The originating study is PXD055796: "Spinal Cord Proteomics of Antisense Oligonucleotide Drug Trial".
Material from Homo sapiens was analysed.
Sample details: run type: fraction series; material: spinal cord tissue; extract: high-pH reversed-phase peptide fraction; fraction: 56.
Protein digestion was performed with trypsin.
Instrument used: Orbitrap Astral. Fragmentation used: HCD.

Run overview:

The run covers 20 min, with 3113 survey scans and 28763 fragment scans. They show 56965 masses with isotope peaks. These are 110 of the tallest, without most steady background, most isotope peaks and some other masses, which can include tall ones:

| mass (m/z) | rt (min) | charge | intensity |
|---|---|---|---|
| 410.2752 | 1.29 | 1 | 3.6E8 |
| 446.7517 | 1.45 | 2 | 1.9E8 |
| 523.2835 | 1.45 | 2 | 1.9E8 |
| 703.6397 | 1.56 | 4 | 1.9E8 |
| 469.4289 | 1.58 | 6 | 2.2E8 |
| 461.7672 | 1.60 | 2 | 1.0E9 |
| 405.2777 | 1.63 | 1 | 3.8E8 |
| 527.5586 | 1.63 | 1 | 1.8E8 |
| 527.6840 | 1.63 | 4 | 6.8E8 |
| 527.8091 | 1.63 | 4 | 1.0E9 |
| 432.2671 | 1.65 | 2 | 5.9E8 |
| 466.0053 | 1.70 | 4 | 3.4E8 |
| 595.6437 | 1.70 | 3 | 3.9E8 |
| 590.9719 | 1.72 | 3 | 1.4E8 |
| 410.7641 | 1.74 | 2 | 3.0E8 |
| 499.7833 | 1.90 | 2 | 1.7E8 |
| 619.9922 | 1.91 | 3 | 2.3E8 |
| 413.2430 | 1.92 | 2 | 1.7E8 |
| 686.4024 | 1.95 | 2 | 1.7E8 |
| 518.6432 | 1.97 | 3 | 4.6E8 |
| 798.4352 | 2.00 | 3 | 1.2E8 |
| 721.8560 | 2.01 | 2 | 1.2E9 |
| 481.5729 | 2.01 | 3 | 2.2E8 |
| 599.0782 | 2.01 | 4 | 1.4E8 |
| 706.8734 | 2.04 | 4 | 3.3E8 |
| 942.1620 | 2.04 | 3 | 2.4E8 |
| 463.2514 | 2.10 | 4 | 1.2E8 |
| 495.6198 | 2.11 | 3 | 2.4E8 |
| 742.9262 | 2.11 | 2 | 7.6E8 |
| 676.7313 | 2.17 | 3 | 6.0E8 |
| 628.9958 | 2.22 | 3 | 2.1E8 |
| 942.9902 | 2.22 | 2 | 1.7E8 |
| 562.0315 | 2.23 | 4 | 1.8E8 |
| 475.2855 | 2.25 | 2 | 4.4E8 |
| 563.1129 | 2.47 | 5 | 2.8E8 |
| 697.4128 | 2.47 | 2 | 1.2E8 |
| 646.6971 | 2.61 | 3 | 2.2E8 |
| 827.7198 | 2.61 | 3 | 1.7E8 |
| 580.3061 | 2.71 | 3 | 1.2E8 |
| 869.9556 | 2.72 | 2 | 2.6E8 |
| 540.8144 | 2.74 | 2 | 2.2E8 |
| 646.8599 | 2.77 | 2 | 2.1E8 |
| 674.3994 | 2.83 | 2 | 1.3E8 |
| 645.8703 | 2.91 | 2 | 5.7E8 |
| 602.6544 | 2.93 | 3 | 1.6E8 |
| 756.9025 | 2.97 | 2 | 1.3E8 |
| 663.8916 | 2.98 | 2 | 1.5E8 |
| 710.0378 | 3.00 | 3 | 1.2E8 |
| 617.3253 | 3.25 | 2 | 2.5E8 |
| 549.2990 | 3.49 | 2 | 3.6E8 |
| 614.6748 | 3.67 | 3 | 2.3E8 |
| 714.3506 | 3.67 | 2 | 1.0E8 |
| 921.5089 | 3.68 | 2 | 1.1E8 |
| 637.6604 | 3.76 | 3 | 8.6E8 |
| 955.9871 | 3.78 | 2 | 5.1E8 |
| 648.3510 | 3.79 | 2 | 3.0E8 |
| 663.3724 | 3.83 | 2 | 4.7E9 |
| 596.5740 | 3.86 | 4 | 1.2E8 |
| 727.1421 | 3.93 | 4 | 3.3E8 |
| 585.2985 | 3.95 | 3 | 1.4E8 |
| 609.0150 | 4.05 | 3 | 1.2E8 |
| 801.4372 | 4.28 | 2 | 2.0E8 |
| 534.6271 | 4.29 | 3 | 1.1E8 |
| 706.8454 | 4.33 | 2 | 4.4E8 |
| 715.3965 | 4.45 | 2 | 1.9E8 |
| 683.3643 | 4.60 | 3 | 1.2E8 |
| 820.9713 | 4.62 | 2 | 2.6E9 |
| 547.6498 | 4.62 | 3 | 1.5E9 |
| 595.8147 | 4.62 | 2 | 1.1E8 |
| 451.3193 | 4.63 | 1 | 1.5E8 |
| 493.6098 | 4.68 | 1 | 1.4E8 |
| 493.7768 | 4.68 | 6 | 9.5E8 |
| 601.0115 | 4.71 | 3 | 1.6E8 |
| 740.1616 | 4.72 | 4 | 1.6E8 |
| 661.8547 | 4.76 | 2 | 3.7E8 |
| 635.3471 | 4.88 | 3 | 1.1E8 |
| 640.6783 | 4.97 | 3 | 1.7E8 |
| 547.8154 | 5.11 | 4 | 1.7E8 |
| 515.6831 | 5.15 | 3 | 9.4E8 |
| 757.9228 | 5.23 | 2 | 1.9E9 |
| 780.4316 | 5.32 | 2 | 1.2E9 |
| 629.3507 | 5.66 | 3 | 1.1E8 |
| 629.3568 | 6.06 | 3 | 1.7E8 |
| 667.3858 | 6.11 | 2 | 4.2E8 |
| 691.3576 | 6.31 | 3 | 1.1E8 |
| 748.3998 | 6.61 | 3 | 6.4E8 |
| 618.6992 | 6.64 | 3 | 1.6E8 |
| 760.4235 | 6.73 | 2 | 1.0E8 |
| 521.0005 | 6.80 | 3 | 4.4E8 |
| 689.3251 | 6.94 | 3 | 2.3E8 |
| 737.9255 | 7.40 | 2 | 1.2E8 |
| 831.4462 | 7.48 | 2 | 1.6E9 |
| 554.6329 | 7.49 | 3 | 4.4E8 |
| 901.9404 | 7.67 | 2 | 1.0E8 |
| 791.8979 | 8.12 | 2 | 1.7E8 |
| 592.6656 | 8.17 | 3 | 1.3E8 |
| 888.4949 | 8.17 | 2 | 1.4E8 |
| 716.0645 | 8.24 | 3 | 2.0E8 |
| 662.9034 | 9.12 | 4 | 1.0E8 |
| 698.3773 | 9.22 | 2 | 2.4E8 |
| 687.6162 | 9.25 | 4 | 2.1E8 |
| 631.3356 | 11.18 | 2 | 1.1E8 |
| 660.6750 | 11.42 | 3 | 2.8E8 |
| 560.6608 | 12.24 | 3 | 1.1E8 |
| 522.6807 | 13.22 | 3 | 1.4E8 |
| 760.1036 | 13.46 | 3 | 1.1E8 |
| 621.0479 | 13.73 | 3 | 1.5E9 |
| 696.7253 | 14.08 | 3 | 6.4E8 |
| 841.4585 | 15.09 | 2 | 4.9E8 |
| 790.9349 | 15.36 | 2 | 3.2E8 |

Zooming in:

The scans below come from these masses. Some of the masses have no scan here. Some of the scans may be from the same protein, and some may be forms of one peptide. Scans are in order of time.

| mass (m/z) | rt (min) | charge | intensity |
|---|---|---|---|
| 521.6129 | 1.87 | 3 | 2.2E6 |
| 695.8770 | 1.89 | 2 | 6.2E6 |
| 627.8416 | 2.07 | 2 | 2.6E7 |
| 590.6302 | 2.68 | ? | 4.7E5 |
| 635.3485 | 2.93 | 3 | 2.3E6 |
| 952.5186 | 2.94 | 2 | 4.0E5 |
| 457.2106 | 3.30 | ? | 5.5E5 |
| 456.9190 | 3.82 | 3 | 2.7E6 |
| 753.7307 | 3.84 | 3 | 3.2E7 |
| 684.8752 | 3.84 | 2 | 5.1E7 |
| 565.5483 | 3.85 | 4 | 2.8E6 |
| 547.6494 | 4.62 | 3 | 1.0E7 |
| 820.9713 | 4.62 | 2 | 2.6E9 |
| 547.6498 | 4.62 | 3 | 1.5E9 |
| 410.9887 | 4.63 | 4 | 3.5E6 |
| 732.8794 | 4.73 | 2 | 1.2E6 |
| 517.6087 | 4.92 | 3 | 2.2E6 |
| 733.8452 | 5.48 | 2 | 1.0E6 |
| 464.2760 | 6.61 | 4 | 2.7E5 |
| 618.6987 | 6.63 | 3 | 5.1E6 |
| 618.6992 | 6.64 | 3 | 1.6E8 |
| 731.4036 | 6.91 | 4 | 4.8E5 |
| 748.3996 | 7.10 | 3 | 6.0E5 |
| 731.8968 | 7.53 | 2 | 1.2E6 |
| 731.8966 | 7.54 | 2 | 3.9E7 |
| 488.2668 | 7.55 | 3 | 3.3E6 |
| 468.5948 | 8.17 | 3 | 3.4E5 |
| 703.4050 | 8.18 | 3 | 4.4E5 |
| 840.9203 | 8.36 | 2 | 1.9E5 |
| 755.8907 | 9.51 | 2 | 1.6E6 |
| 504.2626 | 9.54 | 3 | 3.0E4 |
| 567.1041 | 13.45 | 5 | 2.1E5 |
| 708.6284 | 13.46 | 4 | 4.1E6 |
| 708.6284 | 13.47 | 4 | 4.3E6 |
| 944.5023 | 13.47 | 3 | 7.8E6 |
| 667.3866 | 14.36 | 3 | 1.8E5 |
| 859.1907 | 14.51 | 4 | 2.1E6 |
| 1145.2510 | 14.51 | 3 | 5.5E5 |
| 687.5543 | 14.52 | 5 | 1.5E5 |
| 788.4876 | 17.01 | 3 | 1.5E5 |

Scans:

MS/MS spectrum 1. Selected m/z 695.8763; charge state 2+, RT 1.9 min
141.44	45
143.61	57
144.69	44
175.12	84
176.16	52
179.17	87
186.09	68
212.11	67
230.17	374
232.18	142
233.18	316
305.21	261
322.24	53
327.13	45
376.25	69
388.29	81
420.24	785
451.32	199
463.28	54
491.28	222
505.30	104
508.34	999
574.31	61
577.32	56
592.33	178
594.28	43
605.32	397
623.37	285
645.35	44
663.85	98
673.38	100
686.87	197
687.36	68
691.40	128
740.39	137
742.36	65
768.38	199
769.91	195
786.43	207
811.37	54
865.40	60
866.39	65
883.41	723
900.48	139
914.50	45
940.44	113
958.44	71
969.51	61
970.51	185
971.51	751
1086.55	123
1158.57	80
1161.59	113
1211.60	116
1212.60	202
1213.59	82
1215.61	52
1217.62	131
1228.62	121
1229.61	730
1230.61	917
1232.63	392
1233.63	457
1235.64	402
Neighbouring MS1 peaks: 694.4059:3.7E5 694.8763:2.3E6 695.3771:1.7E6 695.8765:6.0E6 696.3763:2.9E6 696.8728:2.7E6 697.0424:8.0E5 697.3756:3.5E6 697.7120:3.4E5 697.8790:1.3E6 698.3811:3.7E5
Identified fragments: 451.32 -> y1 +K[TMTpro], 508.34 -> y2 +G, 623.37 -> y3 +D, 786.43 -> y4 +Y, 900.48 -> y5 +N, 971.51 -> y6 +A, 420.24 -> b1 +[TMTpro]-D, 491.28 -> b2 +A, 605.32 -> b3 +N, 768.38 -> b4 +Y, 883.41 -> b5 +D, 940.44 -> b6 +G, 865.40 -> b5-H2O, 866.39 -> b5-NH3, 463.28 -> a2, 577.32 -> a3, 740.39 -> a4, 686.87 -> prec-H2O++, 687.36 -> prec-NH3++, 186.09 -> internal-AN, 305.21 -> tag ion
Putative IDs:
- [TMTpro]-DANYDGK[TMTpro] - 99%

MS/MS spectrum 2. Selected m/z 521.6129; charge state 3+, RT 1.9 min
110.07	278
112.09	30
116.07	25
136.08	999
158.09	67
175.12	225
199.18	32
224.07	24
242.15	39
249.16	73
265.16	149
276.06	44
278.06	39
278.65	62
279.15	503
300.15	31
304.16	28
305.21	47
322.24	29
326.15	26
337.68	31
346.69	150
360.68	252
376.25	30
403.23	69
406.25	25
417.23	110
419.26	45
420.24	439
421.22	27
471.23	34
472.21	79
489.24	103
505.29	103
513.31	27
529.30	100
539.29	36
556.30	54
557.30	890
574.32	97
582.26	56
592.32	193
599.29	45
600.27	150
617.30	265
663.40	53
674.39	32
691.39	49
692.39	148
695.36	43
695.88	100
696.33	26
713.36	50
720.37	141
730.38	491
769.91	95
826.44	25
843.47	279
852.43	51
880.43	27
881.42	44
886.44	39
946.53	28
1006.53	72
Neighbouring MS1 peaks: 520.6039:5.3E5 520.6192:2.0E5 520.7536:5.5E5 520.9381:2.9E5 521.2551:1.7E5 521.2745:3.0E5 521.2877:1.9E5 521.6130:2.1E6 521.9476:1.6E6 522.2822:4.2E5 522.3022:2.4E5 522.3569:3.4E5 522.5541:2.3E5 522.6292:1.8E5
Identified fragments: 175.12 -> y1 +R, 304.16 -> y2 +E, 489.24 -> y4 +QG, 617.30 -> y5 +Q, 730.38 -> y6 +L, 843.47 -> y7 +I, 1006.53 -> y8 +Y, 420.24 -> b1 +[TMTpro]-D, 557.30 -> b2 +H, 279.15 -> b2++, 720.37 -> b3 +Y, 360.68 -> b3++, 417.23 -> b4++ +I, 946.53 -> b5 +L, 158.09 -> y1-NH3, 471.23 -> y4-H2O, 472.21 -> y4-NH3, 599.29 -> y5-H2O, 600.27 -> y5-NH3, 300.15 -> y5-H2O++, 713.36 -> y6-NH3, 826.44 -> y7-NH3, 539.29 -> b2-H2O, 529.30 -> a2, 242.15 -> internal-LQ, 110.07 -> immonium H, 112.09 -> immonium R-NH3, 136.08 -> immonium Y, 305.21 -> tag ion
Putative IDs:
- [TMTpro]-DHYILQQGER - 99%

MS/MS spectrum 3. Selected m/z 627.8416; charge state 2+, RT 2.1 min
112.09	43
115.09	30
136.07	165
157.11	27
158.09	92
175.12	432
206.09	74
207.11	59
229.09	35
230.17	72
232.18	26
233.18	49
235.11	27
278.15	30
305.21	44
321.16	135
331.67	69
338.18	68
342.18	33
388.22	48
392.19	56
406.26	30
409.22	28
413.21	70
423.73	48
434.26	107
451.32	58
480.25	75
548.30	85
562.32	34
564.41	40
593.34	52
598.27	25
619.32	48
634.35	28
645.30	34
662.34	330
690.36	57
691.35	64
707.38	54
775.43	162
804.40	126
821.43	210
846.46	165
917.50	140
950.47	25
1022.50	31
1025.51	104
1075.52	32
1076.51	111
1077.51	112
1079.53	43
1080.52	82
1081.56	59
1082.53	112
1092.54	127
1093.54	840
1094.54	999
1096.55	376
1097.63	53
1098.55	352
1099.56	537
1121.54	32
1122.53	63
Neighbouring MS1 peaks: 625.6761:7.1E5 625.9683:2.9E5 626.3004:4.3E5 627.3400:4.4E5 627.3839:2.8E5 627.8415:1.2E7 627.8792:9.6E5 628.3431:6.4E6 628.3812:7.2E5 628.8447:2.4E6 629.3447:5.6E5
Identified fragments: 175.12 -> y1 +R, 338.18 -> y2 +Y, 409.22 -> y3 +A, 480.25 -> y4 +A, 593.34 -> y5 +L, 707.38 -> y6 +N, 821.43 -> y7 +N, 434.26 -> b1 +[TMTpro]-E, 548.30 -> b2 +N, 662.34 -> b3 +N, 775.43 -> b4 +L, 846.46 -> b5 +A, 917.50 -> b6 +A, 157.11 -> y1-H2O, 158.09 -> y1-NH3, 321.16 -> y2-NH3, 392.19 -> y3-NH3, 690.36 -> y6-NH3, 804.40 -> y7-NH3, 406.26 -> a1, 634.35 -> a3, 619.32 -> prec-NH3++, 342.18 -> internal-NNL, 413.21 -> internal-NNLA, 112.09 -> immonium R-NH3, 136.07 -> immonium Y, 305.21 -> tag ion
Putative IDs:
- [TMTpro]-ENNLAAYR - 99%

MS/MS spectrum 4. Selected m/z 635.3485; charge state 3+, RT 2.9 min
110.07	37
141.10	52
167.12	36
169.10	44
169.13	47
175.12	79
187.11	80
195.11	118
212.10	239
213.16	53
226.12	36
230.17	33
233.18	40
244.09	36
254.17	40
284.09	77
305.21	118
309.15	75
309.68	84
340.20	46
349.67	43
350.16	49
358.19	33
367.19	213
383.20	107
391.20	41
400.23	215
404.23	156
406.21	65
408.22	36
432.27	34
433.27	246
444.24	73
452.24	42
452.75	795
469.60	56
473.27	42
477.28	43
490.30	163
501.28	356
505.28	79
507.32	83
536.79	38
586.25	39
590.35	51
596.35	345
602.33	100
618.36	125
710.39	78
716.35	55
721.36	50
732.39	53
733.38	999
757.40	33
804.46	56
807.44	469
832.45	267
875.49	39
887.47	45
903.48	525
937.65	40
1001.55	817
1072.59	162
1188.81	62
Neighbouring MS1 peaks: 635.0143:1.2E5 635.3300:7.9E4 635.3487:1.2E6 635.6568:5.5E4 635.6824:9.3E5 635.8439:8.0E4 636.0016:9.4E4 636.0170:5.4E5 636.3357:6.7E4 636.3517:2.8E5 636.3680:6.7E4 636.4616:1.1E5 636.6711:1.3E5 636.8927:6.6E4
Identified fragments: 175.12 -> y1 +R, 400.23 -> y3 +PQ, 596.35 -> y5 +PV, 710.39 -> y6 +N, 807.44 -> y7 +P, 404.23 -> y7++, 452.75 -> y8++ +P, 1001.55 -> y9 +P, 501.28 -> y9++, 1072.59 -> y10 +A, 536.79 -> y10++, 433.27 -> b1 +[TMTpro]-Q, 490.30 -> b2 +G, 618.36 -> b3 +Q, 733.38 -> b4 +D, 832.45 -> b5 +V, 903.48 -> b6 +A, 383.20 -> y3-NH3, 887.47 -> y8-NH3, 444.24 -> y8-NH3++, 473.27 -> b2-NH3, 716.35 -> b4-NH3, 590.35 -> a3, 875.49 -> a6, 141.10 -> internal-AP-CO, 167.12 -> internal-PP-CO, 169.10 -> internal-AP, 195.11 -> internal-PP, 212.10 -> internal-PN, 226.12 -> internal-PQ, 244.09 -> internal-QD, 309.15 -> internal-PPN, 406.21 -> internal-PPPN, 408.22 -> internal-PNPV, 505.28 -> internal-PPNPV, 602.33 -> internal-PPPNPV, 305.21 -> tag ion
Putative IDs:
- [TMTpro]-QGQDVAPPPNPVPQR - 99%

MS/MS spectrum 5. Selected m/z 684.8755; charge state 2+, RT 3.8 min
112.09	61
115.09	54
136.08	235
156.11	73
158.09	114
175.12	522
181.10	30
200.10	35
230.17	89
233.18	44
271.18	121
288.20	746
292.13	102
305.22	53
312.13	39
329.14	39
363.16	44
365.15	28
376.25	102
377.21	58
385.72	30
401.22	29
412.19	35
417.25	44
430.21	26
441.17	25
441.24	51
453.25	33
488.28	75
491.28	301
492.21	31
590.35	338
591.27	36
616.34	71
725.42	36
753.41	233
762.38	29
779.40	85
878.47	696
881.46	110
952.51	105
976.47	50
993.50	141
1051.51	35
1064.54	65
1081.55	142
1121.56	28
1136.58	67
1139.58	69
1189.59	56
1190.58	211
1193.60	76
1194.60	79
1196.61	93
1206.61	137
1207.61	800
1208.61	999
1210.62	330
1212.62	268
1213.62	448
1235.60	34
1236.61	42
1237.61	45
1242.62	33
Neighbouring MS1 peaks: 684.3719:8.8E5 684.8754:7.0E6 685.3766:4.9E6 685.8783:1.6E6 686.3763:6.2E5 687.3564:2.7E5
Identified fragments: 175.12 -> y1 +R, 288.20 -> y2 +L, 417.25 -> y3 +E, 488.28 -> y4 +A, 616.34 -> y5 +Q, 779.40 -> y6 +Y, 878.47 -> y7 +V, 993.50 -> y8 +D, 376.25 -> b1 +[TMTpro]-A, 491.28 -> b2 +D, 590.35 -> b3 +V, 753.41 -> b4 +Y, 881.46 -> b5 +Q, 952.51 -> b6 +A, 1081.55 -> b7 +E, 158.09 -> y1-NH3, 271.18 -> y2-NH3, 762.38 -> y6-NH3, 976.47 -> y8-NH3, 725.42 -> a4, 200.10 -> internal-QA, 292.13 -> internal-YQ, 329.14 -> internal-QAE, 363.16 -> internal-YQA, 492.21 -> internal-YQAE, 112.09 -> immonium R-NH3, 136.08 -> immonium Y, 305.22 -> tag ion
Putative IDs:
- [TMTpro]-ADVYQAELR - 99%

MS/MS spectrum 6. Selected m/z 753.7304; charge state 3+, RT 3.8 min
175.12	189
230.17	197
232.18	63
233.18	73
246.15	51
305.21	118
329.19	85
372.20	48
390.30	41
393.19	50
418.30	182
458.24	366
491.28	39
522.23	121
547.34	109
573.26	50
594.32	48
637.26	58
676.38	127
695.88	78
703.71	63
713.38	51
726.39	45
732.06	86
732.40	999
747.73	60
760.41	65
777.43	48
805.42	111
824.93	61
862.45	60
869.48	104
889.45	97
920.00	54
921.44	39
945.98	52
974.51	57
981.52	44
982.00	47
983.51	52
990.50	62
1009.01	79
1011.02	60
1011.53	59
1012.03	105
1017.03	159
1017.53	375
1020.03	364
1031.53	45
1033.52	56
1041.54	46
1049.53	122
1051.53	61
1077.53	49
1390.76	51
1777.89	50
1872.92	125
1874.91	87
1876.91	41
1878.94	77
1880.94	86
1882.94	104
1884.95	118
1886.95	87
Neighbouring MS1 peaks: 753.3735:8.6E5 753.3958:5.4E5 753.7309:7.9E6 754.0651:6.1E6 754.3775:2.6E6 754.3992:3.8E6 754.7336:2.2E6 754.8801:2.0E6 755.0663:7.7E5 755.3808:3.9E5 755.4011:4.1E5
Identified fragments: 175.12 -> y1 +R, 246.15 -> y2 +A, 393.19 -> y3 +M[Oxidation], 522.23 -> y4 +E, 637.26 -> y5 +D, 921.44 -> y13++, 418.30 -> b1 +[TMTpro]-L, 547.34 -> b2 +E, 676.38 -> b3 +E, 805.42 -> b4 +E, 862.45 -> b5 +G, 990.50 -> b6 +Q, 1077.53 -> b7 +S, 869.48 -> b10++ +LK[TMTpro]D, 329.19 -> y3-CH4SO, 458.24 -> y4-CH4SO, 573.26 -> y5-CH4SO, 1390.76 -> y10-CH4SO, 1777.89 -> y13-CH4SO, 889.45 -> y13-CH4SO++, 390.30 -> a1, 777.43 -> a4, 732.40 -> prec-CH4SO+++, 747.73 -> prec-H2O+++, 305.21 -> tag ion
Putative IDs:
- [TMTpro]-LEEEGQSLK[TMTpro]DEM[Oxidation]AR - 99%

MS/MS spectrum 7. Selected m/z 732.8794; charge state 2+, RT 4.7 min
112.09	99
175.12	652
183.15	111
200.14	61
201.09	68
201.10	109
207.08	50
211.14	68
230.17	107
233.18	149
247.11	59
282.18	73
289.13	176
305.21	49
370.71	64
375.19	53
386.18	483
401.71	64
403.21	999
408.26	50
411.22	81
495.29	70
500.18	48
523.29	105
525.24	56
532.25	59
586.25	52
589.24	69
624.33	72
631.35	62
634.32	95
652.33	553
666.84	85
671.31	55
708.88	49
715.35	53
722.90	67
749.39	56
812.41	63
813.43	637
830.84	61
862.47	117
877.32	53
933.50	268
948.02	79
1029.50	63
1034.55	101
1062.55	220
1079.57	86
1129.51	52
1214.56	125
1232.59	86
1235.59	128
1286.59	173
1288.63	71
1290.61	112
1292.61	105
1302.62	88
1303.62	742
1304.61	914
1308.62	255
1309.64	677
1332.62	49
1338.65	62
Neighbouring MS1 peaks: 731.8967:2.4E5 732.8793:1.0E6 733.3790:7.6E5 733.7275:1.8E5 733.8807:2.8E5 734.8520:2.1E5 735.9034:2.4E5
Identified fragments: 175.12 -> y1 +R, 403.21 -> y3 +PM, 532.25 -> y4 +E, 813.43 -> y7 +PIA, 1029.50 -> y9 +SE, 523.29 -> b2 +[TMTpro]-MS, 652.33 -> b3 +E, 749.39 -> b4 +P, 862.47 -> b5 +I, 933.50 -> b6 +A, 1062.55 -> b7 +E, 289.13 -> y2-NH3, 386.18 -> y3-NH3, 634.32 -> b3-H2O, 408.26 -> a1, 495.29 -> a2, 624.33 -> a3, 1034.55 -> a7, 183.15 -> internal-PI-CO, 201.09 -> internal-AE, 211.14 -> internal-PI, 282.18 -> internal-PIA, 411.22 -> internal-EPIA, 112.09 -> immonium R-NH3, 305.21 -> tag ion
Putative IDs:
- [TMTpro]-MSEPIAEPMR - 99%

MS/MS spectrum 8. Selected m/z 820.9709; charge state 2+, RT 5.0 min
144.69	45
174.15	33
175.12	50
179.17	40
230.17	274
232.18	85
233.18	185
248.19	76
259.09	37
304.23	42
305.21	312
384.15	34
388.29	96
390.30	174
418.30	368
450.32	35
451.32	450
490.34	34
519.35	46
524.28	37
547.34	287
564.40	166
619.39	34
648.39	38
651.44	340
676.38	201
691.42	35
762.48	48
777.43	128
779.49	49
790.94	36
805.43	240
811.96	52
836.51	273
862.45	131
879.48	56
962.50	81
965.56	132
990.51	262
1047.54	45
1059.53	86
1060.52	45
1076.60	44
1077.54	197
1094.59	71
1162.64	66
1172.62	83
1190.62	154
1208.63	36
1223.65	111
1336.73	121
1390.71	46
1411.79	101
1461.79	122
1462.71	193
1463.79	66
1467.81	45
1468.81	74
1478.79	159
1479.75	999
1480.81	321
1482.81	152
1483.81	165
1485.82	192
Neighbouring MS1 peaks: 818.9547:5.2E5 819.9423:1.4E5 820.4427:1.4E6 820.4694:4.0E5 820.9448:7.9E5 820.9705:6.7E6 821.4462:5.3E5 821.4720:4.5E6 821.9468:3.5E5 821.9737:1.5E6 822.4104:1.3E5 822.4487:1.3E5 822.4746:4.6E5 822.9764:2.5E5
Compared with scan 6, the neutral mass is about 618.24 Da lighter. Recurring here: that scan's b1, b2, b3, b4, b5, b6 and b7.
Identified fragments: 451.32 -> y1 +K[TMTpro], 564.40 -> y2 +L, 651.44 -> y3 +S, 779.49 -> y4 +Q, 836.51 -> y5 +G, 965.56 -> y6 +E, 1094.59 -> y7 +E, 1223.65 -> y8 +E, 418.30 -> b1 +[TMTpro]-L, 547.34 -> b2 +E, 676.38 -> b3 +E, 805.43 -> b4 +E, 862.45 -> b5 +G, 990.51 -> b6 +Q, 1077.54 -> b7 +S, 1190.62 -> b8 +L, 1076.60 -> y7-H2O, 1059.53 -> b7-H2O, 1060.52 -> b7-NH3, 1172.62 -> b8-H2O, 390.30 -> a1, 519.35 -> a2, 648.39 -> a3, 777.43 -> a4, 811.96 -> prec-H2O++, 259.09 -> internal-EE, 305.21 -> tag ion
Putative IDs:
- [TMTpro]-LEEEGQSLK[TMTpro] - 99%

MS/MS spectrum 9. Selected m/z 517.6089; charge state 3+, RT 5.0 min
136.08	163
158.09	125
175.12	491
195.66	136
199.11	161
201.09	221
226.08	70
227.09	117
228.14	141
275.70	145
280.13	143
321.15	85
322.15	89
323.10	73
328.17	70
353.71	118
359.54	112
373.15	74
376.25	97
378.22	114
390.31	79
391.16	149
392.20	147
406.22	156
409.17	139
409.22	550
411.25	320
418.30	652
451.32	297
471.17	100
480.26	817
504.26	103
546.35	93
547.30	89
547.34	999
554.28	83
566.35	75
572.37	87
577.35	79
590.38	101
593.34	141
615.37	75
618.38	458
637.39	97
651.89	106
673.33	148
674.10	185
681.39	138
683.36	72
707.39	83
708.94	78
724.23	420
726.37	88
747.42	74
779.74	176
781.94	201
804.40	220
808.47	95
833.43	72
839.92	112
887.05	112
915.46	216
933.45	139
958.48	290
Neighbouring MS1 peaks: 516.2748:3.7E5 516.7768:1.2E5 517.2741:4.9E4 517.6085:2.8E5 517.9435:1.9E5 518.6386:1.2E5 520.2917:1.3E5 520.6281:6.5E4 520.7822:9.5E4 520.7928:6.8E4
Identified fragments: 175.12 -> y1 +R, 409.22 -> y3 +AY, 480.26 -> y4 +A, 593.34 -> y5 +L, 804.40 -> y7 +NN[Ammonia-loss], 933.45 -> y8 +E, 418.30 -> b1 +[TMTpro]-L, 547.34 -> b2 +E, 618.38 -> b3 +A, 747.42 -> b4 +E, 958.48 -> b6 +NN[Ammonia-loss], 158.09 -> y1-NH3, 321.15 -> y2-NH3, 392.20 -> y3-NH3, 673.33 -> y6-NH3, 390.31 -> a1, 590.38 -> a3, 201.09 -> internal-EA, 136.08 -> immonium Y
Putative IDs:
- [TMTpro]-LEAENN[Ammonia-loss]LAAYR - 50%
- [TMTpro]-LEAEN[Ammonia-loss]NLAAYR - 25%
- something unlisted - 25%

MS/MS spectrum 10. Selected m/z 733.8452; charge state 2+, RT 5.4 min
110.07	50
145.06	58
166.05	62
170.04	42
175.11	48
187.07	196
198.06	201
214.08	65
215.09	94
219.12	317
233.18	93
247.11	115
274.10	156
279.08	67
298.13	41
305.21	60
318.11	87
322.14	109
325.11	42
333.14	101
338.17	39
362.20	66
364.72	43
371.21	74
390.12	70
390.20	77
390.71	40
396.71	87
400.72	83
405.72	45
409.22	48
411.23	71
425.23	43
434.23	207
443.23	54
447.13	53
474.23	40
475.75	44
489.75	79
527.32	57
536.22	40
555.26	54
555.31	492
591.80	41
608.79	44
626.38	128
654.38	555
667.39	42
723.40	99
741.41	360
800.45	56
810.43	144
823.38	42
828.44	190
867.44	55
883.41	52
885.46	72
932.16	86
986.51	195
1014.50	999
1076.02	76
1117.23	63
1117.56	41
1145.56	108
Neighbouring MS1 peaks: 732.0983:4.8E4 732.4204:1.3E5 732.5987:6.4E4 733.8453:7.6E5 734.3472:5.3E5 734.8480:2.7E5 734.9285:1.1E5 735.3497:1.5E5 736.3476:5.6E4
Identified fragments: 175.11 -> y2 +VG, 322.14 -> y3 +M[Oxidation], 555.31 -> b2 +[TMTpro]-SY, 654.38 -> b3 +V, 741.41 -> b4 +S, 828.44 -> b5 +S, 885.46 -> b6 +G, 1014.50 -> b7 +E, 723.40 -> b4-H2O, 810.43 -> b5-H2O, 867.44 -> b6-H2O, 527.32 -> a2, 626.38 -> a3, 800.45 -> a5, 986.51 -> a7, 145.06 -> internal-SG, 187.07 -> internal-GE, 219.12 -> internal-M[Oxidation]V-CO, 247.11 -> internal-M[Oxidation]V, 274.10 -> internal-SGE, 279.08 -> internal-MM[Oxidation], 318.11 -> internal-GEM, 305.21 -> tag ion
Putative IDs:
- [TMTpro]-SYVSSGEMM[Oxidation]VG - 95%

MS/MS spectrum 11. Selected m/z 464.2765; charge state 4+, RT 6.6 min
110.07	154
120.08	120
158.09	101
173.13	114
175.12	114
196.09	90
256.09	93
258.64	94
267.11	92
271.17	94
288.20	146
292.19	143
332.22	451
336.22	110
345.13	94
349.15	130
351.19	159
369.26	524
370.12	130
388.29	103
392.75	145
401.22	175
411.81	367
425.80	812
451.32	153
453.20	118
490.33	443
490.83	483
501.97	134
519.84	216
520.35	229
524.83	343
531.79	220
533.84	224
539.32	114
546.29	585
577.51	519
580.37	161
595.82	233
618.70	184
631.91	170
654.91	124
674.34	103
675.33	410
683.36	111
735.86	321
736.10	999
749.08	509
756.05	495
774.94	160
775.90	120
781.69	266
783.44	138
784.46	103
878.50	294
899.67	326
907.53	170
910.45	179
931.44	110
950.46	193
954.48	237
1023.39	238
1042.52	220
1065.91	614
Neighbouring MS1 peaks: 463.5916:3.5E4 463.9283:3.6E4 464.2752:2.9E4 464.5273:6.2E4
Identified fragments: 175.12 -> y1 +R, 288.20 -> y2 +I, 546.29 -> y4 +EE, 675.33 -> y5 +E, 369.26 -> b1++ +[TMTpro]-K[TMTpro], 425.80 -> b2++ +I, 490.33 -> b3++ +E, 533.84 -> b4++ +S, 654.91 -> b6++ +LE, 158.09 -> y1-NH3, 271.17 -> y2-NH3, 524.83 -> b4-H2O++, 774.94 -> b8-H2O++, 618.70 -> prec+++, 490.83 -> b3++ 13C
Putative IDs:
- [TMTpro]-K[TMTpro]IESLEEEIR - 99%

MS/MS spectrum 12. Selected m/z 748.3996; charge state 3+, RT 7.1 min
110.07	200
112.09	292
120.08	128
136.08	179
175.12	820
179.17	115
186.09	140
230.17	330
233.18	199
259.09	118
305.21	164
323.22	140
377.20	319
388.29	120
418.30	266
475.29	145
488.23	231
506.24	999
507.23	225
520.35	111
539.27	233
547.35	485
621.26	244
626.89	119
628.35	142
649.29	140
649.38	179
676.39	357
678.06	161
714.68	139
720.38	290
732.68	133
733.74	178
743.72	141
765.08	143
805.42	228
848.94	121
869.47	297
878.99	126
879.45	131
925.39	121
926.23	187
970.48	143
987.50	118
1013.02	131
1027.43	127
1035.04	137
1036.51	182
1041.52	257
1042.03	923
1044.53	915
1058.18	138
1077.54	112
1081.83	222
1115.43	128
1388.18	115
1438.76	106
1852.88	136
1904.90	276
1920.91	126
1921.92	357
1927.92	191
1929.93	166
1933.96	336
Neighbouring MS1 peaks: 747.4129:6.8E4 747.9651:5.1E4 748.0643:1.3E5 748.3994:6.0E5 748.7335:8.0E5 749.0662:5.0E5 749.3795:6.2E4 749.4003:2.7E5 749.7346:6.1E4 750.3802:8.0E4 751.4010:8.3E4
Against scan 6, the neutral mass is about 15.99 Da lighter. Recurring here: that scan's b1, b2, b3, b4, b7, b10++ and y1. Moved by the same mass: scan 6's y3 to 377.20, y4 to 506.24, y5 to 621.26.
Identified fragments: 175.12 -> y1 +R, 377.20 -> y3 +MA, 506.24 -> y4 +E, 621.26 -> y5 +D, 1438.76 -> y10, 848.94 -> y12++ +EE, 418.30 -> b1 +[TMTpro]-L, 547.35 -> b2 +E, 676.39 -> b3 +E, 805.42 -> b4 +E, 1077.54 -> b7 +GQS, 869.47 -> b10++ +LK[TMTpro]D, 1035.04 -> b13++ +EMA, 488.23 -> y4-H2O, 112.09 -> immonium R-NH3, 305.21 -> tag ion
Putative IDs:
- [TMTpro]-LEEEGQSLK[TMTpro]DEMAR - 99%

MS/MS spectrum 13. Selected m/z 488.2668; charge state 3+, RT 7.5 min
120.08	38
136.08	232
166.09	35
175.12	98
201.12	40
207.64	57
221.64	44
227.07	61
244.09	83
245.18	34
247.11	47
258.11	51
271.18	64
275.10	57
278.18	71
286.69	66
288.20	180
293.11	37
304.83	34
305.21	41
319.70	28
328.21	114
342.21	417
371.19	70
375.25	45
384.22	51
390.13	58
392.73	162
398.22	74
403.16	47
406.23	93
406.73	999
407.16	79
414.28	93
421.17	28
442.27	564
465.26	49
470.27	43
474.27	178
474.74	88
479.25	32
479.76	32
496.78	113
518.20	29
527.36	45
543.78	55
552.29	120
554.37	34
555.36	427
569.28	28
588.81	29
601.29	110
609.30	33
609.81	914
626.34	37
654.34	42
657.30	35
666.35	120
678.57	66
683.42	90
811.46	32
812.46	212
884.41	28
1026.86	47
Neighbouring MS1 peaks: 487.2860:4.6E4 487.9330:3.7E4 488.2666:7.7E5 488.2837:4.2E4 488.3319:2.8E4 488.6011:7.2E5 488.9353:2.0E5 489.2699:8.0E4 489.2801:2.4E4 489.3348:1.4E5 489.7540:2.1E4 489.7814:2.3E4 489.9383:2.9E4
Identified fragments: 245.18 -> y2 +LL, 442.27 -> b1 +[TMTpro]-H, 221.64 -> b1++, 555.36 -> b2 +L, 278.18 -> b2++, 683.42 -> b3 +Q, 342.21 -> b3++, 812.46 -> b4 +E, 406.73 -> b4++, 552.29 -> b6++ +YQ, 609.81 -> b7++ +D, 666.35 -> b8++ +L, 398.22 -> b4-NH3++, 479.25 -> b5-H2O++, 479.76 -> b5-NH3++, 543.78 -> b6-NH3++, 601.29 -> b7-NH3++, 414.28 -> a1, 527.36 -> a2, 244.09 -> internal-QD, 258.11 -> internal-QE, 275.10 -> internal-EY-H2O, 293.11 -> internal-EY, 371.19 -> internal-LQE, 403.16 -> internal-QEY-H2O, 407.16 -> internal-YQD, 421.17 -> internal-QEY, 136.08 -> immonium Y, 305.21 -> tag ion
Putative IDs:
- [TMTpro]-HLQEYQDLL - 99%

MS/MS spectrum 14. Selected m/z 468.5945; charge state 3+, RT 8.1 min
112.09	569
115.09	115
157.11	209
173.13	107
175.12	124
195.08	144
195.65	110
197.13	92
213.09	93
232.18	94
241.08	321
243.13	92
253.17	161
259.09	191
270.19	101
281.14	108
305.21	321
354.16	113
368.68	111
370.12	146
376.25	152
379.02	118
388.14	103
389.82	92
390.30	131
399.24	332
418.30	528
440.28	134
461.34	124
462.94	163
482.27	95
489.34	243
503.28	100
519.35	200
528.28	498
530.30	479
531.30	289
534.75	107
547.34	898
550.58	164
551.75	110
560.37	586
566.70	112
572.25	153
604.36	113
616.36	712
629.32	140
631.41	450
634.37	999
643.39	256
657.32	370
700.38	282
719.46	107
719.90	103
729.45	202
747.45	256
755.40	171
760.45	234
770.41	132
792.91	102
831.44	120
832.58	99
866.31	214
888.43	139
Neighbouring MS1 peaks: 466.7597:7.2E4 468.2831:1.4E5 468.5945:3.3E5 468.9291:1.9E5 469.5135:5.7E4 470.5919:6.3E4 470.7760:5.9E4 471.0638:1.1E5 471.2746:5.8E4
Identified fragments: 175.12 -> y1 +R, 399.24 -> y3 +E[Dehydrated]I, 528.28 -> y4 +E, 657.32 -> y5 +E, 770.41 -> y6 +L, 418.30 -> b1 +[TMTpro]-I, 547.34 -> b2 +E, 634.37 -> b3 +S, 747.45 -> b4 +L, 157.11 -> y1-H2O, 270.19 -> y2-H2O, 616.36 -> b3-H2O, 729.45 -> b4-H2O, 390.30 -> a1, 519.35 -> a2, 719.46 -> a4, 370.12 -> internal-EEE[Dehydrated], 112.09 -> immonium R-NH3, 305.21 -> tag ion
Putative IDs:
- [TMTpro]-IESLEEE[Dehydrated]IR - 30%
- something unlisted - 70%

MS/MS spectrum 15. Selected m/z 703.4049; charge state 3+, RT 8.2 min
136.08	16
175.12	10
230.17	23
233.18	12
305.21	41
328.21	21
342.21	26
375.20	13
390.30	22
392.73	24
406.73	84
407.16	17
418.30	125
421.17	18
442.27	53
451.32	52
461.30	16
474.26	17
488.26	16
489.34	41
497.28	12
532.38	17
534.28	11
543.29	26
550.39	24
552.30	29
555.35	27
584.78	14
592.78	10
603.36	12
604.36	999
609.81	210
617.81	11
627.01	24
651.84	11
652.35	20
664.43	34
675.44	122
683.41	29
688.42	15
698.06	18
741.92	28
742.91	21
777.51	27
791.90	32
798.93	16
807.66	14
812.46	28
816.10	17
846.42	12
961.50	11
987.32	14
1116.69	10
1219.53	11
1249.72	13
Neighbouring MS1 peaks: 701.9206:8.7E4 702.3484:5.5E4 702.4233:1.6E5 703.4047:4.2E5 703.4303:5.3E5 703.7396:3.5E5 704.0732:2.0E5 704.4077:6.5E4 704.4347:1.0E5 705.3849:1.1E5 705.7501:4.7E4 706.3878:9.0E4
Relative to scan 13, this peptide measures about 645.41 Da heavier. The peaks in common include scan 13's b1, b2, b3, b3++, b4, b4++, b6++ and b7++.
Identified fragments: 451.32 -> y1 +K[TMTpro], 550.39 -> y2 +V, 664.43 -> y3 +N, 777.51 -> y4 +L, 442.27 -> b1 +[TMTpro]-H, 555.35 -> b2 +L, 683.41 -> b3 +Q, 342.21 -> b3++, 812.46 -> b4 +E, 406.73 -> b4++, 488.26 -> b5++ +Y, 552.30 -> b6++ +Q, 609.81 -> b7++ +D, 532.38 -> y2-H2O, 543.29 -> b6-H2O++, 407.16 -> internal-YQD, 421.17 -> internal-QEY, 136.08 -> immonium Y, 305.21 -> tag ion
Putative IDs:
- [TMTpro]-HLQEYQDLLNVK[TMTpro] - 99%

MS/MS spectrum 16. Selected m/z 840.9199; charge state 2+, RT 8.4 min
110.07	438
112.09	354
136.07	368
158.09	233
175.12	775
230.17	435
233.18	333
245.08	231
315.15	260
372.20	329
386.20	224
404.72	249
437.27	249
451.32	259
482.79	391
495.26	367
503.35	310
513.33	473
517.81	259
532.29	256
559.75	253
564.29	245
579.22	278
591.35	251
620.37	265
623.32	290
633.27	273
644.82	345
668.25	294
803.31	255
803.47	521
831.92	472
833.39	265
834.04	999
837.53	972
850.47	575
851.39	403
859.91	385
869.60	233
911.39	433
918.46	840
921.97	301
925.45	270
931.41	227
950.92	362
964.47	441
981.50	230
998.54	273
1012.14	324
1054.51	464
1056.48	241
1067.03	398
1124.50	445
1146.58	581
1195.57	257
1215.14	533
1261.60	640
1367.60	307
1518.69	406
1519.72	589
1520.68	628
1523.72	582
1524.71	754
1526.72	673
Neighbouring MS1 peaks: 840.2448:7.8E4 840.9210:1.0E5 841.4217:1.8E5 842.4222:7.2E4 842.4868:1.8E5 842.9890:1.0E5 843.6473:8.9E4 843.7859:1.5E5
Identified fragments: 175.12 -> y1 +R, 1146.58 -> y10, 1261.60 -> y11 +D, 851.39 -> b5, 964.47 -> b6 +I, 158.09 -> y1-NH3, 386.20 -> y3-NH3, 833.39 -> b5-H2O, 564.29 -> a3, 831.92 -> prec-H2O++, 112.09 -> immonium R-NH3
Putative IDs:
- [TMTpro]-DDGMQIWGAVER - 90%

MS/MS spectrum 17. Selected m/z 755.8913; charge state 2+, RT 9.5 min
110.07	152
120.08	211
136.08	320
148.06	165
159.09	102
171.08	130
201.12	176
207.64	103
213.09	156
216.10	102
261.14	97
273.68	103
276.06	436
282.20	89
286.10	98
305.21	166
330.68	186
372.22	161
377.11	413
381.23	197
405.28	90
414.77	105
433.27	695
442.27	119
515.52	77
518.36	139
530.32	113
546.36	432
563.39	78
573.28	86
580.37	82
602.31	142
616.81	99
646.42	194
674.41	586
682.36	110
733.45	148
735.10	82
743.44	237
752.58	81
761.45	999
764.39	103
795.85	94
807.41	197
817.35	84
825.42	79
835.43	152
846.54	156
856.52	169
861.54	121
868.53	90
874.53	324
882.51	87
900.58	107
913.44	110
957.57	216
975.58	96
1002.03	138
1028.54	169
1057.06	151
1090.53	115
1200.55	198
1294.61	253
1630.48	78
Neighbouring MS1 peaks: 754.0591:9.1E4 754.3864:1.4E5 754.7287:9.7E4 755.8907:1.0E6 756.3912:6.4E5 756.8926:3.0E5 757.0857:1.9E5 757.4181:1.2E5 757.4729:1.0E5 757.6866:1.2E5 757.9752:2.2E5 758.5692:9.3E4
Identified fragments: 148.06 -> y1 +E, 261.14 -> y2 +L, 433.27 -> b1 +[TMTpro]-Q, 546.36 -> b2 +L, 674.41 -> b3 +Q, 761.45 -> b4 +S, 874.53 -> b5 +L, 975.58 -> b6 +T, 743.44 -> b4-H2O, 856.52 -> b5-H2O, 957.57 -> b6-H2O, 405.28 -> a1, 518.36 -> a2, 646.42 -> a3, 733.45 -> a4, 846.54 -> a5, 377.11 -> internal-TC[Carbamidomethyl]D, 305.21 -> tag ion
Putative IDs:
- [TMTpro]-QLQSLTC[Carbamidomethyl]DLE - 99%

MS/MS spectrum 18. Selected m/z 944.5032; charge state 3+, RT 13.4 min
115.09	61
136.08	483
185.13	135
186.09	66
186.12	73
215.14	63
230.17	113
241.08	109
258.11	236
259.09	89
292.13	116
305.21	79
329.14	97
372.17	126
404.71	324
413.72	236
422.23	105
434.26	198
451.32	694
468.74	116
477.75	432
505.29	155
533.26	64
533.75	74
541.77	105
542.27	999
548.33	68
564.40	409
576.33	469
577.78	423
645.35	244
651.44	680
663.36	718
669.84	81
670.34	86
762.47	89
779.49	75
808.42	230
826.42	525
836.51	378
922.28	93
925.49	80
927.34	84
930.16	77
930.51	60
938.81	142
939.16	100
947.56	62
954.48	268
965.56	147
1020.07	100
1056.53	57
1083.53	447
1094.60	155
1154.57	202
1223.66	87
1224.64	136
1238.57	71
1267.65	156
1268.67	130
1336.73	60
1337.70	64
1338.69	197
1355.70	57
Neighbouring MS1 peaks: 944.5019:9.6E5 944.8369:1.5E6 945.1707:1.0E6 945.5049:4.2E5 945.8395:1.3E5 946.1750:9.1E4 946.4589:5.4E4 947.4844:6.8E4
Identified fragments: 451.32 -> y1 +K[TMTpro], 564.40 -> y2 +L, 651.44 -> y3 +S, 779.49 -> y4 +Q, 836.51 -> y5 +G, 965.56 -> y6 +E, 1094.60 -> y7 +E, 1336.73 -> y9 +LE, 434.26 -> b1 +[TMTpro]-E, 505.29 -> b2 +A, 576.33 -> b3 +A, 663.36 -> b4 +S, 826.42 -> b5 +Y, 954.48 -> b6 +Q, 1083.53 -> b7 +E, 1154.57 -> b8 +A, 1267.65 -> b9 +L, 1338.69 -> b10 +A, 762.47 -> y4-NH3, 645.35 -> b4-H2O, 808.42 -> b5-H2O, 548.33 -> a3, 185.13 -> internal-AL, 186.09 -> internal-GQ, 241.08 -> internal-EE-H2O, 258.11 -> internal-QE, 259.09 -> internal-EE, 292.13 -> internal-YQ, 329.14 -> internal-QEA, 372.17 -> internal-LEE, 136.08 -> immonium Y, 305.21 -> tag ion
Putative IDs:
- [TMTpro]-EAASYQEALARLEEEGQSLK[TMTpro] as its M+1 isotope - 90%

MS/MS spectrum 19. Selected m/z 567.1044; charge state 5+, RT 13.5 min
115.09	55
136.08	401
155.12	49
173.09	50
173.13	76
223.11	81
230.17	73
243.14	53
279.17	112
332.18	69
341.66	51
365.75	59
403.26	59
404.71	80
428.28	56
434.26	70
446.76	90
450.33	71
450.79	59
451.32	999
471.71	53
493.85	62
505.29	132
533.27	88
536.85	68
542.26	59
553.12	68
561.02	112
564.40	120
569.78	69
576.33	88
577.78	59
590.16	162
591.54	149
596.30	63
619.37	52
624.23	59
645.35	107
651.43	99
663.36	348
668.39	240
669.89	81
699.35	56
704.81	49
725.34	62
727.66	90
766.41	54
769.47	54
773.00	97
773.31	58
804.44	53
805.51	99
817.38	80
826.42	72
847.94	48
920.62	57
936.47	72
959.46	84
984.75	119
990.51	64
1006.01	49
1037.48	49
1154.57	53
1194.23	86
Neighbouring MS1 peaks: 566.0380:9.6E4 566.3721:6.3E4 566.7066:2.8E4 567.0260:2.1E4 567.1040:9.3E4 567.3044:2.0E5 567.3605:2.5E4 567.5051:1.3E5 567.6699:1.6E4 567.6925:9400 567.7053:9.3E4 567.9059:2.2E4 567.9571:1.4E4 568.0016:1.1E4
Against scan 8, this peptide measures about 1190.56 Da heavier. Shared peaks include scan 8's y1, y2 and y3.
Identified fragments: 451.32 -> y1 +K[TMTpro], 564.40 -> y2 +L, 651.43 -> y3 +S, 434.26 -> b1 +[TMTpro]-E, 505.29 -> b2 +A, 576.33 -> b3 +A, 663.36 -> b4 +S, 826.42 -> b5 +Y, 1154.57 -> b8 +QEA, 804.44 -> b12++, 645.35 -> b4-H2O, 936.47 -> b6-H2O, 243.14 -> internal-LE, 136.08 -> immonium Y
Putative IDs:
- [TMTpro]-EAASYQEALARLEEEGQ[Deamidated]SLK[TMTpro] - 85%
- [TMTpro]-EAASYQEALARLEEEGQSLK[TMTpro] as its M+1 isotope - 5%

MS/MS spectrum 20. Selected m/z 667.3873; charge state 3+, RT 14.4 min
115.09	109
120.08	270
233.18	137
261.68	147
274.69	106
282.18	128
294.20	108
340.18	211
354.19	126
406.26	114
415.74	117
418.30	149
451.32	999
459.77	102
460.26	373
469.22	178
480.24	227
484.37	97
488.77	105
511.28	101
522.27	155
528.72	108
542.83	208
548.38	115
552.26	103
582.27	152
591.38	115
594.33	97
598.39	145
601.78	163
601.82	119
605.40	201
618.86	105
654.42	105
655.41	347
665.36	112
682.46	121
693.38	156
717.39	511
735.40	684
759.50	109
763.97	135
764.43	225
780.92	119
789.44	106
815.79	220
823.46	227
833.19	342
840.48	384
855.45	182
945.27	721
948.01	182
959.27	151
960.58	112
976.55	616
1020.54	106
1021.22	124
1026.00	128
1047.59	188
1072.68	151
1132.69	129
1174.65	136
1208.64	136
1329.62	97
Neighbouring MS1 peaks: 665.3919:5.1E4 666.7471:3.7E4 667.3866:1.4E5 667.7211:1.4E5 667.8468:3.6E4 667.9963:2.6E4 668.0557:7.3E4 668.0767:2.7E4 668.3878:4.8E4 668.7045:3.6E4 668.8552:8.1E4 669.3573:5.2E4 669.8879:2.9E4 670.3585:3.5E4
Identified fragments: 451.32 -> y1 +K[TMTpro], 598.39 -> y2 +F, 655.41 -> y3 +G, 840.48 -> y5 +NA, 735.40 -> b4, 976.55 -> b7 +LAG, 1047.59 -> b8 +A, 823.46 -> y5-NH3, 717.39 -> b4-H2O, 120.08 -> immonium F
Putative IDs:
- [TMTpro]-VDFS[Dehydrated]LAGALNAGFK[TMTpro] - 45%
- [TMTpro]-VD[Dehydrated]FSLAGALNAGFK[TMTpro] - 40%

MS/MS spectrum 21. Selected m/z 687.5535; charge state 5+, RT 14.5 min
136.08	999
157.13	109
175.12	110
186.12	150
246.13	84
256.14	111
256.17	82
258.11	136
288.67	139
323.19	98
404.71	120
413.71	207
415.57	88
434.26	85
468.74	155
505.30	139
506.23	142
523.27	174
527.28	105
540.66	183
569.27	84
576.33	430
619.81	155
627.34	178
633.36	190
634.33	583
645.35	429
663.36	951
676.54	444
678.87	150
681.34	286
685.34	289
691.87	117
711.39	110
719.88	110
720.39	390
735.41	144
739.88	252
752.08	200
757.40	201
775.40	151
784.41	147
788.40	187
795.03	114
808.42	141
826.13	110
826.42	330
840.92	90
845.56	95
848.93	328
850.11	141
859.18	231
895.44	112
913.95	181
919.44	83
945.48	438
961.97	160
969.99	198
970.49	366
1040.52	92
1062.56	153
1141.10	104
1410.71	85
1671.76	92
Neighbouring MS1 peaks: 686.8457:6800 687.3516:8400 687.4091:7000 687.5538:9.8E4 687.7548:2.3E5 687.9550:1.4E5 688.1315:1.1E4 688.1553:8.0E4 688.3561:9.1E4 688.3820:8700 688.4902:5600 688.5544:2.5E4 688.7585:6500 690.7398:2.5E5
Relative to scan 19, this peptide measures about 602.25 Da heavier. Recurring here: that scan's b1, b2, b3, b4 and b5.
Identified fragments: 175.12 -> y1 +R, 506.23 -> y4 +EMA, 527.28 -> y6++ +K[TMTpro]D, 627.34 -> y8++ +SL, 719.88 -> y10++ +GQ, 784.41 -> y11++ +E, 523.27 -> y11+++, 848.93 -> y12++ +E, 969.99 -> y14++ +LE, 434.26 -> b1 +[TMTpro]-E, 505.30 -> b2 +A, 576.33 -> b3 +A, 663.36 -> b4 +S, 826.42 -> b5 +Y, 775.40 -> y11-H2O++, 645.35 -> b4-H2O, 808.42 -> b5-H2O, 739.88 -> b11-NH3++, 859.18 -> prec++++, 256.17 -> internal-ALA, 258.11 -> internal-QE, 136.08 -> immonium Y, 970.49 -> y14++ 13C
Putative IDs:
- [TMTpro]-EAASYQEALAR[Deamidated]LEEEGQSLK[TMTpro]DEMAR - 95%

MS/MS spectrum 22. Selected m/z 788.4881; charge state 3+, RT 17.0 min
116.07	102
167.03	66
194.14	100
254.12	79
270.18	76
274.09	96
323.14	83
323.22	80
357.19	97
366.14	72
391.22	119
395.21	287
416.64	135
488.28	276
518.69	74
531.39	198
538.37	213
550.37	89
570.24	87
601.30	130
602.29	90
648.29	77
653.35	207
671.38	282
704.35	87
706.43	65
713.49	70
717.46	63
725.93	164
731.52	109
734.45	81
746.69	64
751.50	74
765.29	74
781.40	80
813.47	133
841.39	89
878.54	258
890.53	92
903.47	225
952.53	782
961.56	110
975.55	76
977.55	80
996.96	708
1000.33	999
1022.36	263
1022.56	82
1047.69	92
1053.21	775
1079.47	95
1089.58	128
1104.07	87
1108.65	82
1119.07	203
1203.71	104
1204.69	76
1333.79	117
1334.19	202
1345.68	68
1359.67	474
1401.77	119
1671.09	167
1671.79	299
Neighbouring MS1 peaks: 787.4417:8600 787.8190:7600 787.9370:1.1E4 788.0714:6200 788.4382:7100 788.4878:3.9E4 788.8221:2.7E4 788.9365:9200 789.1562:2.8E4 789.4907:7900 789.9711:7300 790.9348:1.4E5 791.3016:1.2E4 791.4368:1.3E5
Identified fragments: 1047.69 -> y7, 531.39 -> b2 +[TMTpro]-LL, 878.54 -> b5 +SLM[Oxidation], 1203.71 -> b8 +DPL, 734.45 -> y11-H2O++, 713.49 -> b4-H2O, 975.55 -> b6-H2O
Putative IDs:
- [TMTpro]-LLSLM[Oxidation]DPLLPLSVLSK[TMTpro] - 90%

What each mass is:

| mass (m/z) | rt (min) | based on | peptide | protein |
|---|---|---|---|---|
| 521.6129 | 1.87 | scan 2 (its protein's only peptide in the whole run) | [TMTpro]-DHYILQQGER | INPP5F (rests on one peptide) |
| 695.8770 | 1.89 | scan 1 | [TMTpro]-DANYDGK[TMTpro] | MAPRE3 (or a close relative) |
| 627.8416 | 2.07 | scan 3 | [TMTpro]-ENNLAAYR | GFAP |
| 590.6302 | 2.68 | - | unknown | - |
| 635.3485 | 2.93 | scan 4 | [TMTpro]-QGQDVAPPPNPVPQR | MAPRE3 |
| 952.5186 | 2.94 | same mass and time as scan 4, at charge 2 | [TMTpro]-QGQDVAPPPNPVPQR | MAPRE3 |
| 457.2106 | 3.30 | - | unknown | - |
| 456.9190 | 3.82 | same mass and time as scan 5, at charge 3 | [TMTpro]-ADVYQAELR | GFAP |
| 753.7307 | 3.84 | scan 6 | [TMTpro]-LEEEGQSLK[TMTpro]DEM[Oxidation]AR | GFAP |
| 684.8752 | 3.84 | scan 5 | [TMTpro]-ADVYQAELR | GFAP |
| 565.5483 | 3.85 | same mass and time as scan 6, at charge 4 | [TMTpro]-LEEEGQSLK[TMTpro]DEM[Oxidation]AR | GFAP |
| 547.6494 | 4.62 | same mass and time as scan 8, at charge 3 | [TMTpro]-LEEEGQSLK[TMTpro] | GFAP |
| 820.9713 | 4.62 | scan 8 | [TMTpro]-LEEEGQSLK[TMTpro] | GFAP |
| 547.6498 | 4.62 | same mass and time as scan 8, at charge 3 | [TMTpro]-LEEEGQSLK[TMTpro] | GFAP |
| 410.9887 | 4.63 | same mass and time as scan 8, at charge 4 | [TMTpro]-LEEEGQSLK[TMTpro] | GFAP |
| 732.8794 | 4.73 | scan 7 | [TMTpro]-MSEPIAEPMR | LIPE |
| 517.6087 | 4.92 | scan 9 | [TMTpro]-LEAENN[Ammonia-loss]LAAYR (only a guess) | GFAP, if the peptide is right |
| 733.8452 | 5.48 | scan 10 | [TMTpro]-SYVSSGEMM[Oxidation]VG | GFAP |
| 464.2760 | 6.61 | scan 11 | [TMTpro]-K[TMTpro]IESLEEEIR | GFAP |
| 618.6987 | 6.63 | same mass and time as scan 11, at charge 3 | [TMTpro]-K[TMTpro]IESLEEEIR | GFAP |
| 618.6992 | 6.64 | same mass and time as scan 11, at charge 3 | [TMTpro]-K[TMTpro]IESLEEEIR | GFAP |
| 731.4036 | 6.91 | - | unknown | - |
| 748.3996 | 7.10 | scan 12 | [TMTpro]-LEEEGQSLK[TMTpro]DEMAR | GFAP |
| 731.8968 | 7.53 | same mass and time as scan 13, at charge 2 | [TMTpro]-HLQEYQDLL | GFAP |
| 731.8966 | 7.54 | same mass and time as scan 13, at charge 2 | [TMTpro]-HLQEYQDLL | GFAP |
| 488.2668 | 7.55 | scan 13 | [TMTpro]-HLQEYQDLL | GFAP |
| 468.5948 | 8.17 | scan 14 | [TMTpro]-IESLEEE[Dehydrated]IR (only a guess) | GFAP, if the peptide is right |
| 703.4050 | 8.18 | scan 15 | [TMTpro]-HLQEYQDLLNVK[TMTpro] | GFAP |
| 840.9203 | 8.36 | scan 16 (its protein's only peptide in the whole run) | [TMTpro]-DDGMQIWGAVER | ALOX15B (rests on one peptide) |
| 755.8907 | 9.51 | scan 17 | [TMTpro]-QLQSLTC[Carbamidomethyl]DLE | GFAP |
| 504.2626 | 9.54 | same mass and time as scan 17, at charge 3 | [TMTpro]-QLQSLTC[Carbamidomethyl]DLE | GFAP |
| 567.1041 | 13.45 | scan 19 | [TMTpro]-EAASYQEALARLEEEGQ[Deamidated]SLK[TMTpro] | GFAP |
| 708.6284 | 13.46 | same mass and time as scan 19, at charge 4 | [TMTpro]-EAASYQEALARLEEEGQ[Deamidated]SLK[TMTpro] | GFAP |
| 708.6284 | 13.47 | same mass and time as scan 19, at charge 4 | [TMTpro]-EAASYQEALARLEEEGQ[Deamidated]SLK[TMTpro] | GFAP |
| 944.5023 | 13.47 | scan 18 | [TMTpro]-EAASYQEALARLEEEGQSLK[TMTpro] as its M+1 isotope | GFAP |
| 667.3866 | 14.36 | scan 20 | [TMTpro]-VDFS[Dehydrated]LAGALNAGFK[TMTpro] (site uncertain) | GFAP |
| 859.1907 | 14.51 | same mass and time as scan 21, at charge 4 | [TMTpro]-EAASYQEALAR[Deamidated]LEEEGQSLK[TMTpro]DEMAR | GFAP |
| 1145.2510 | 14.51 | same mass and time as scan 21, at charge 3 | [TMTpro]-EAASYQEALAR[Deamidated]LEEEGQSLK[TMTpro]DEMAR | GFAP |
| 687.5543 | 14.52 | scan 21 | [TMTpro]-EAASYQEALAR[Deamidated]LEEEGQSLK[TMTpro]DEMAR | GFAP |
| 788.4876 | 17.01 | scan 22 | [TMTpro]-LLSLM[Oxidation]DPLLPLSVLSK[TMTpro] | LIPE |

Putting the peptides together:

- Scans 1 and 4: 2 peptides of Isoform 2 of Microtubule-associated protein RP/EB family member 3 (MAPRE3, Q9UPY8-2). These scans cover residues 116-122 and 131-145 of its 266 residues. 1 of the peptides could also come from a close relative.
- Scans 3, 5, 6, 8, 10, 11, 12, 13, 15, 17, 18, 19, 20 and 21: 12 peptides of Glial fibrillary acidic protein (GFAP, P14136). These scans cover residues 13-23, 50-63, 113-121, 166-173, 189-198, 288-297 and 320-356 of its 432 residues. Scans 9 and 14 may belong here too.
- Scans 7 and 22: 2 peptides of Hormone-sensitive lipase (LIPE, Q05469). These scans cover residues 767-782 and 842-851 of its 1076 residues.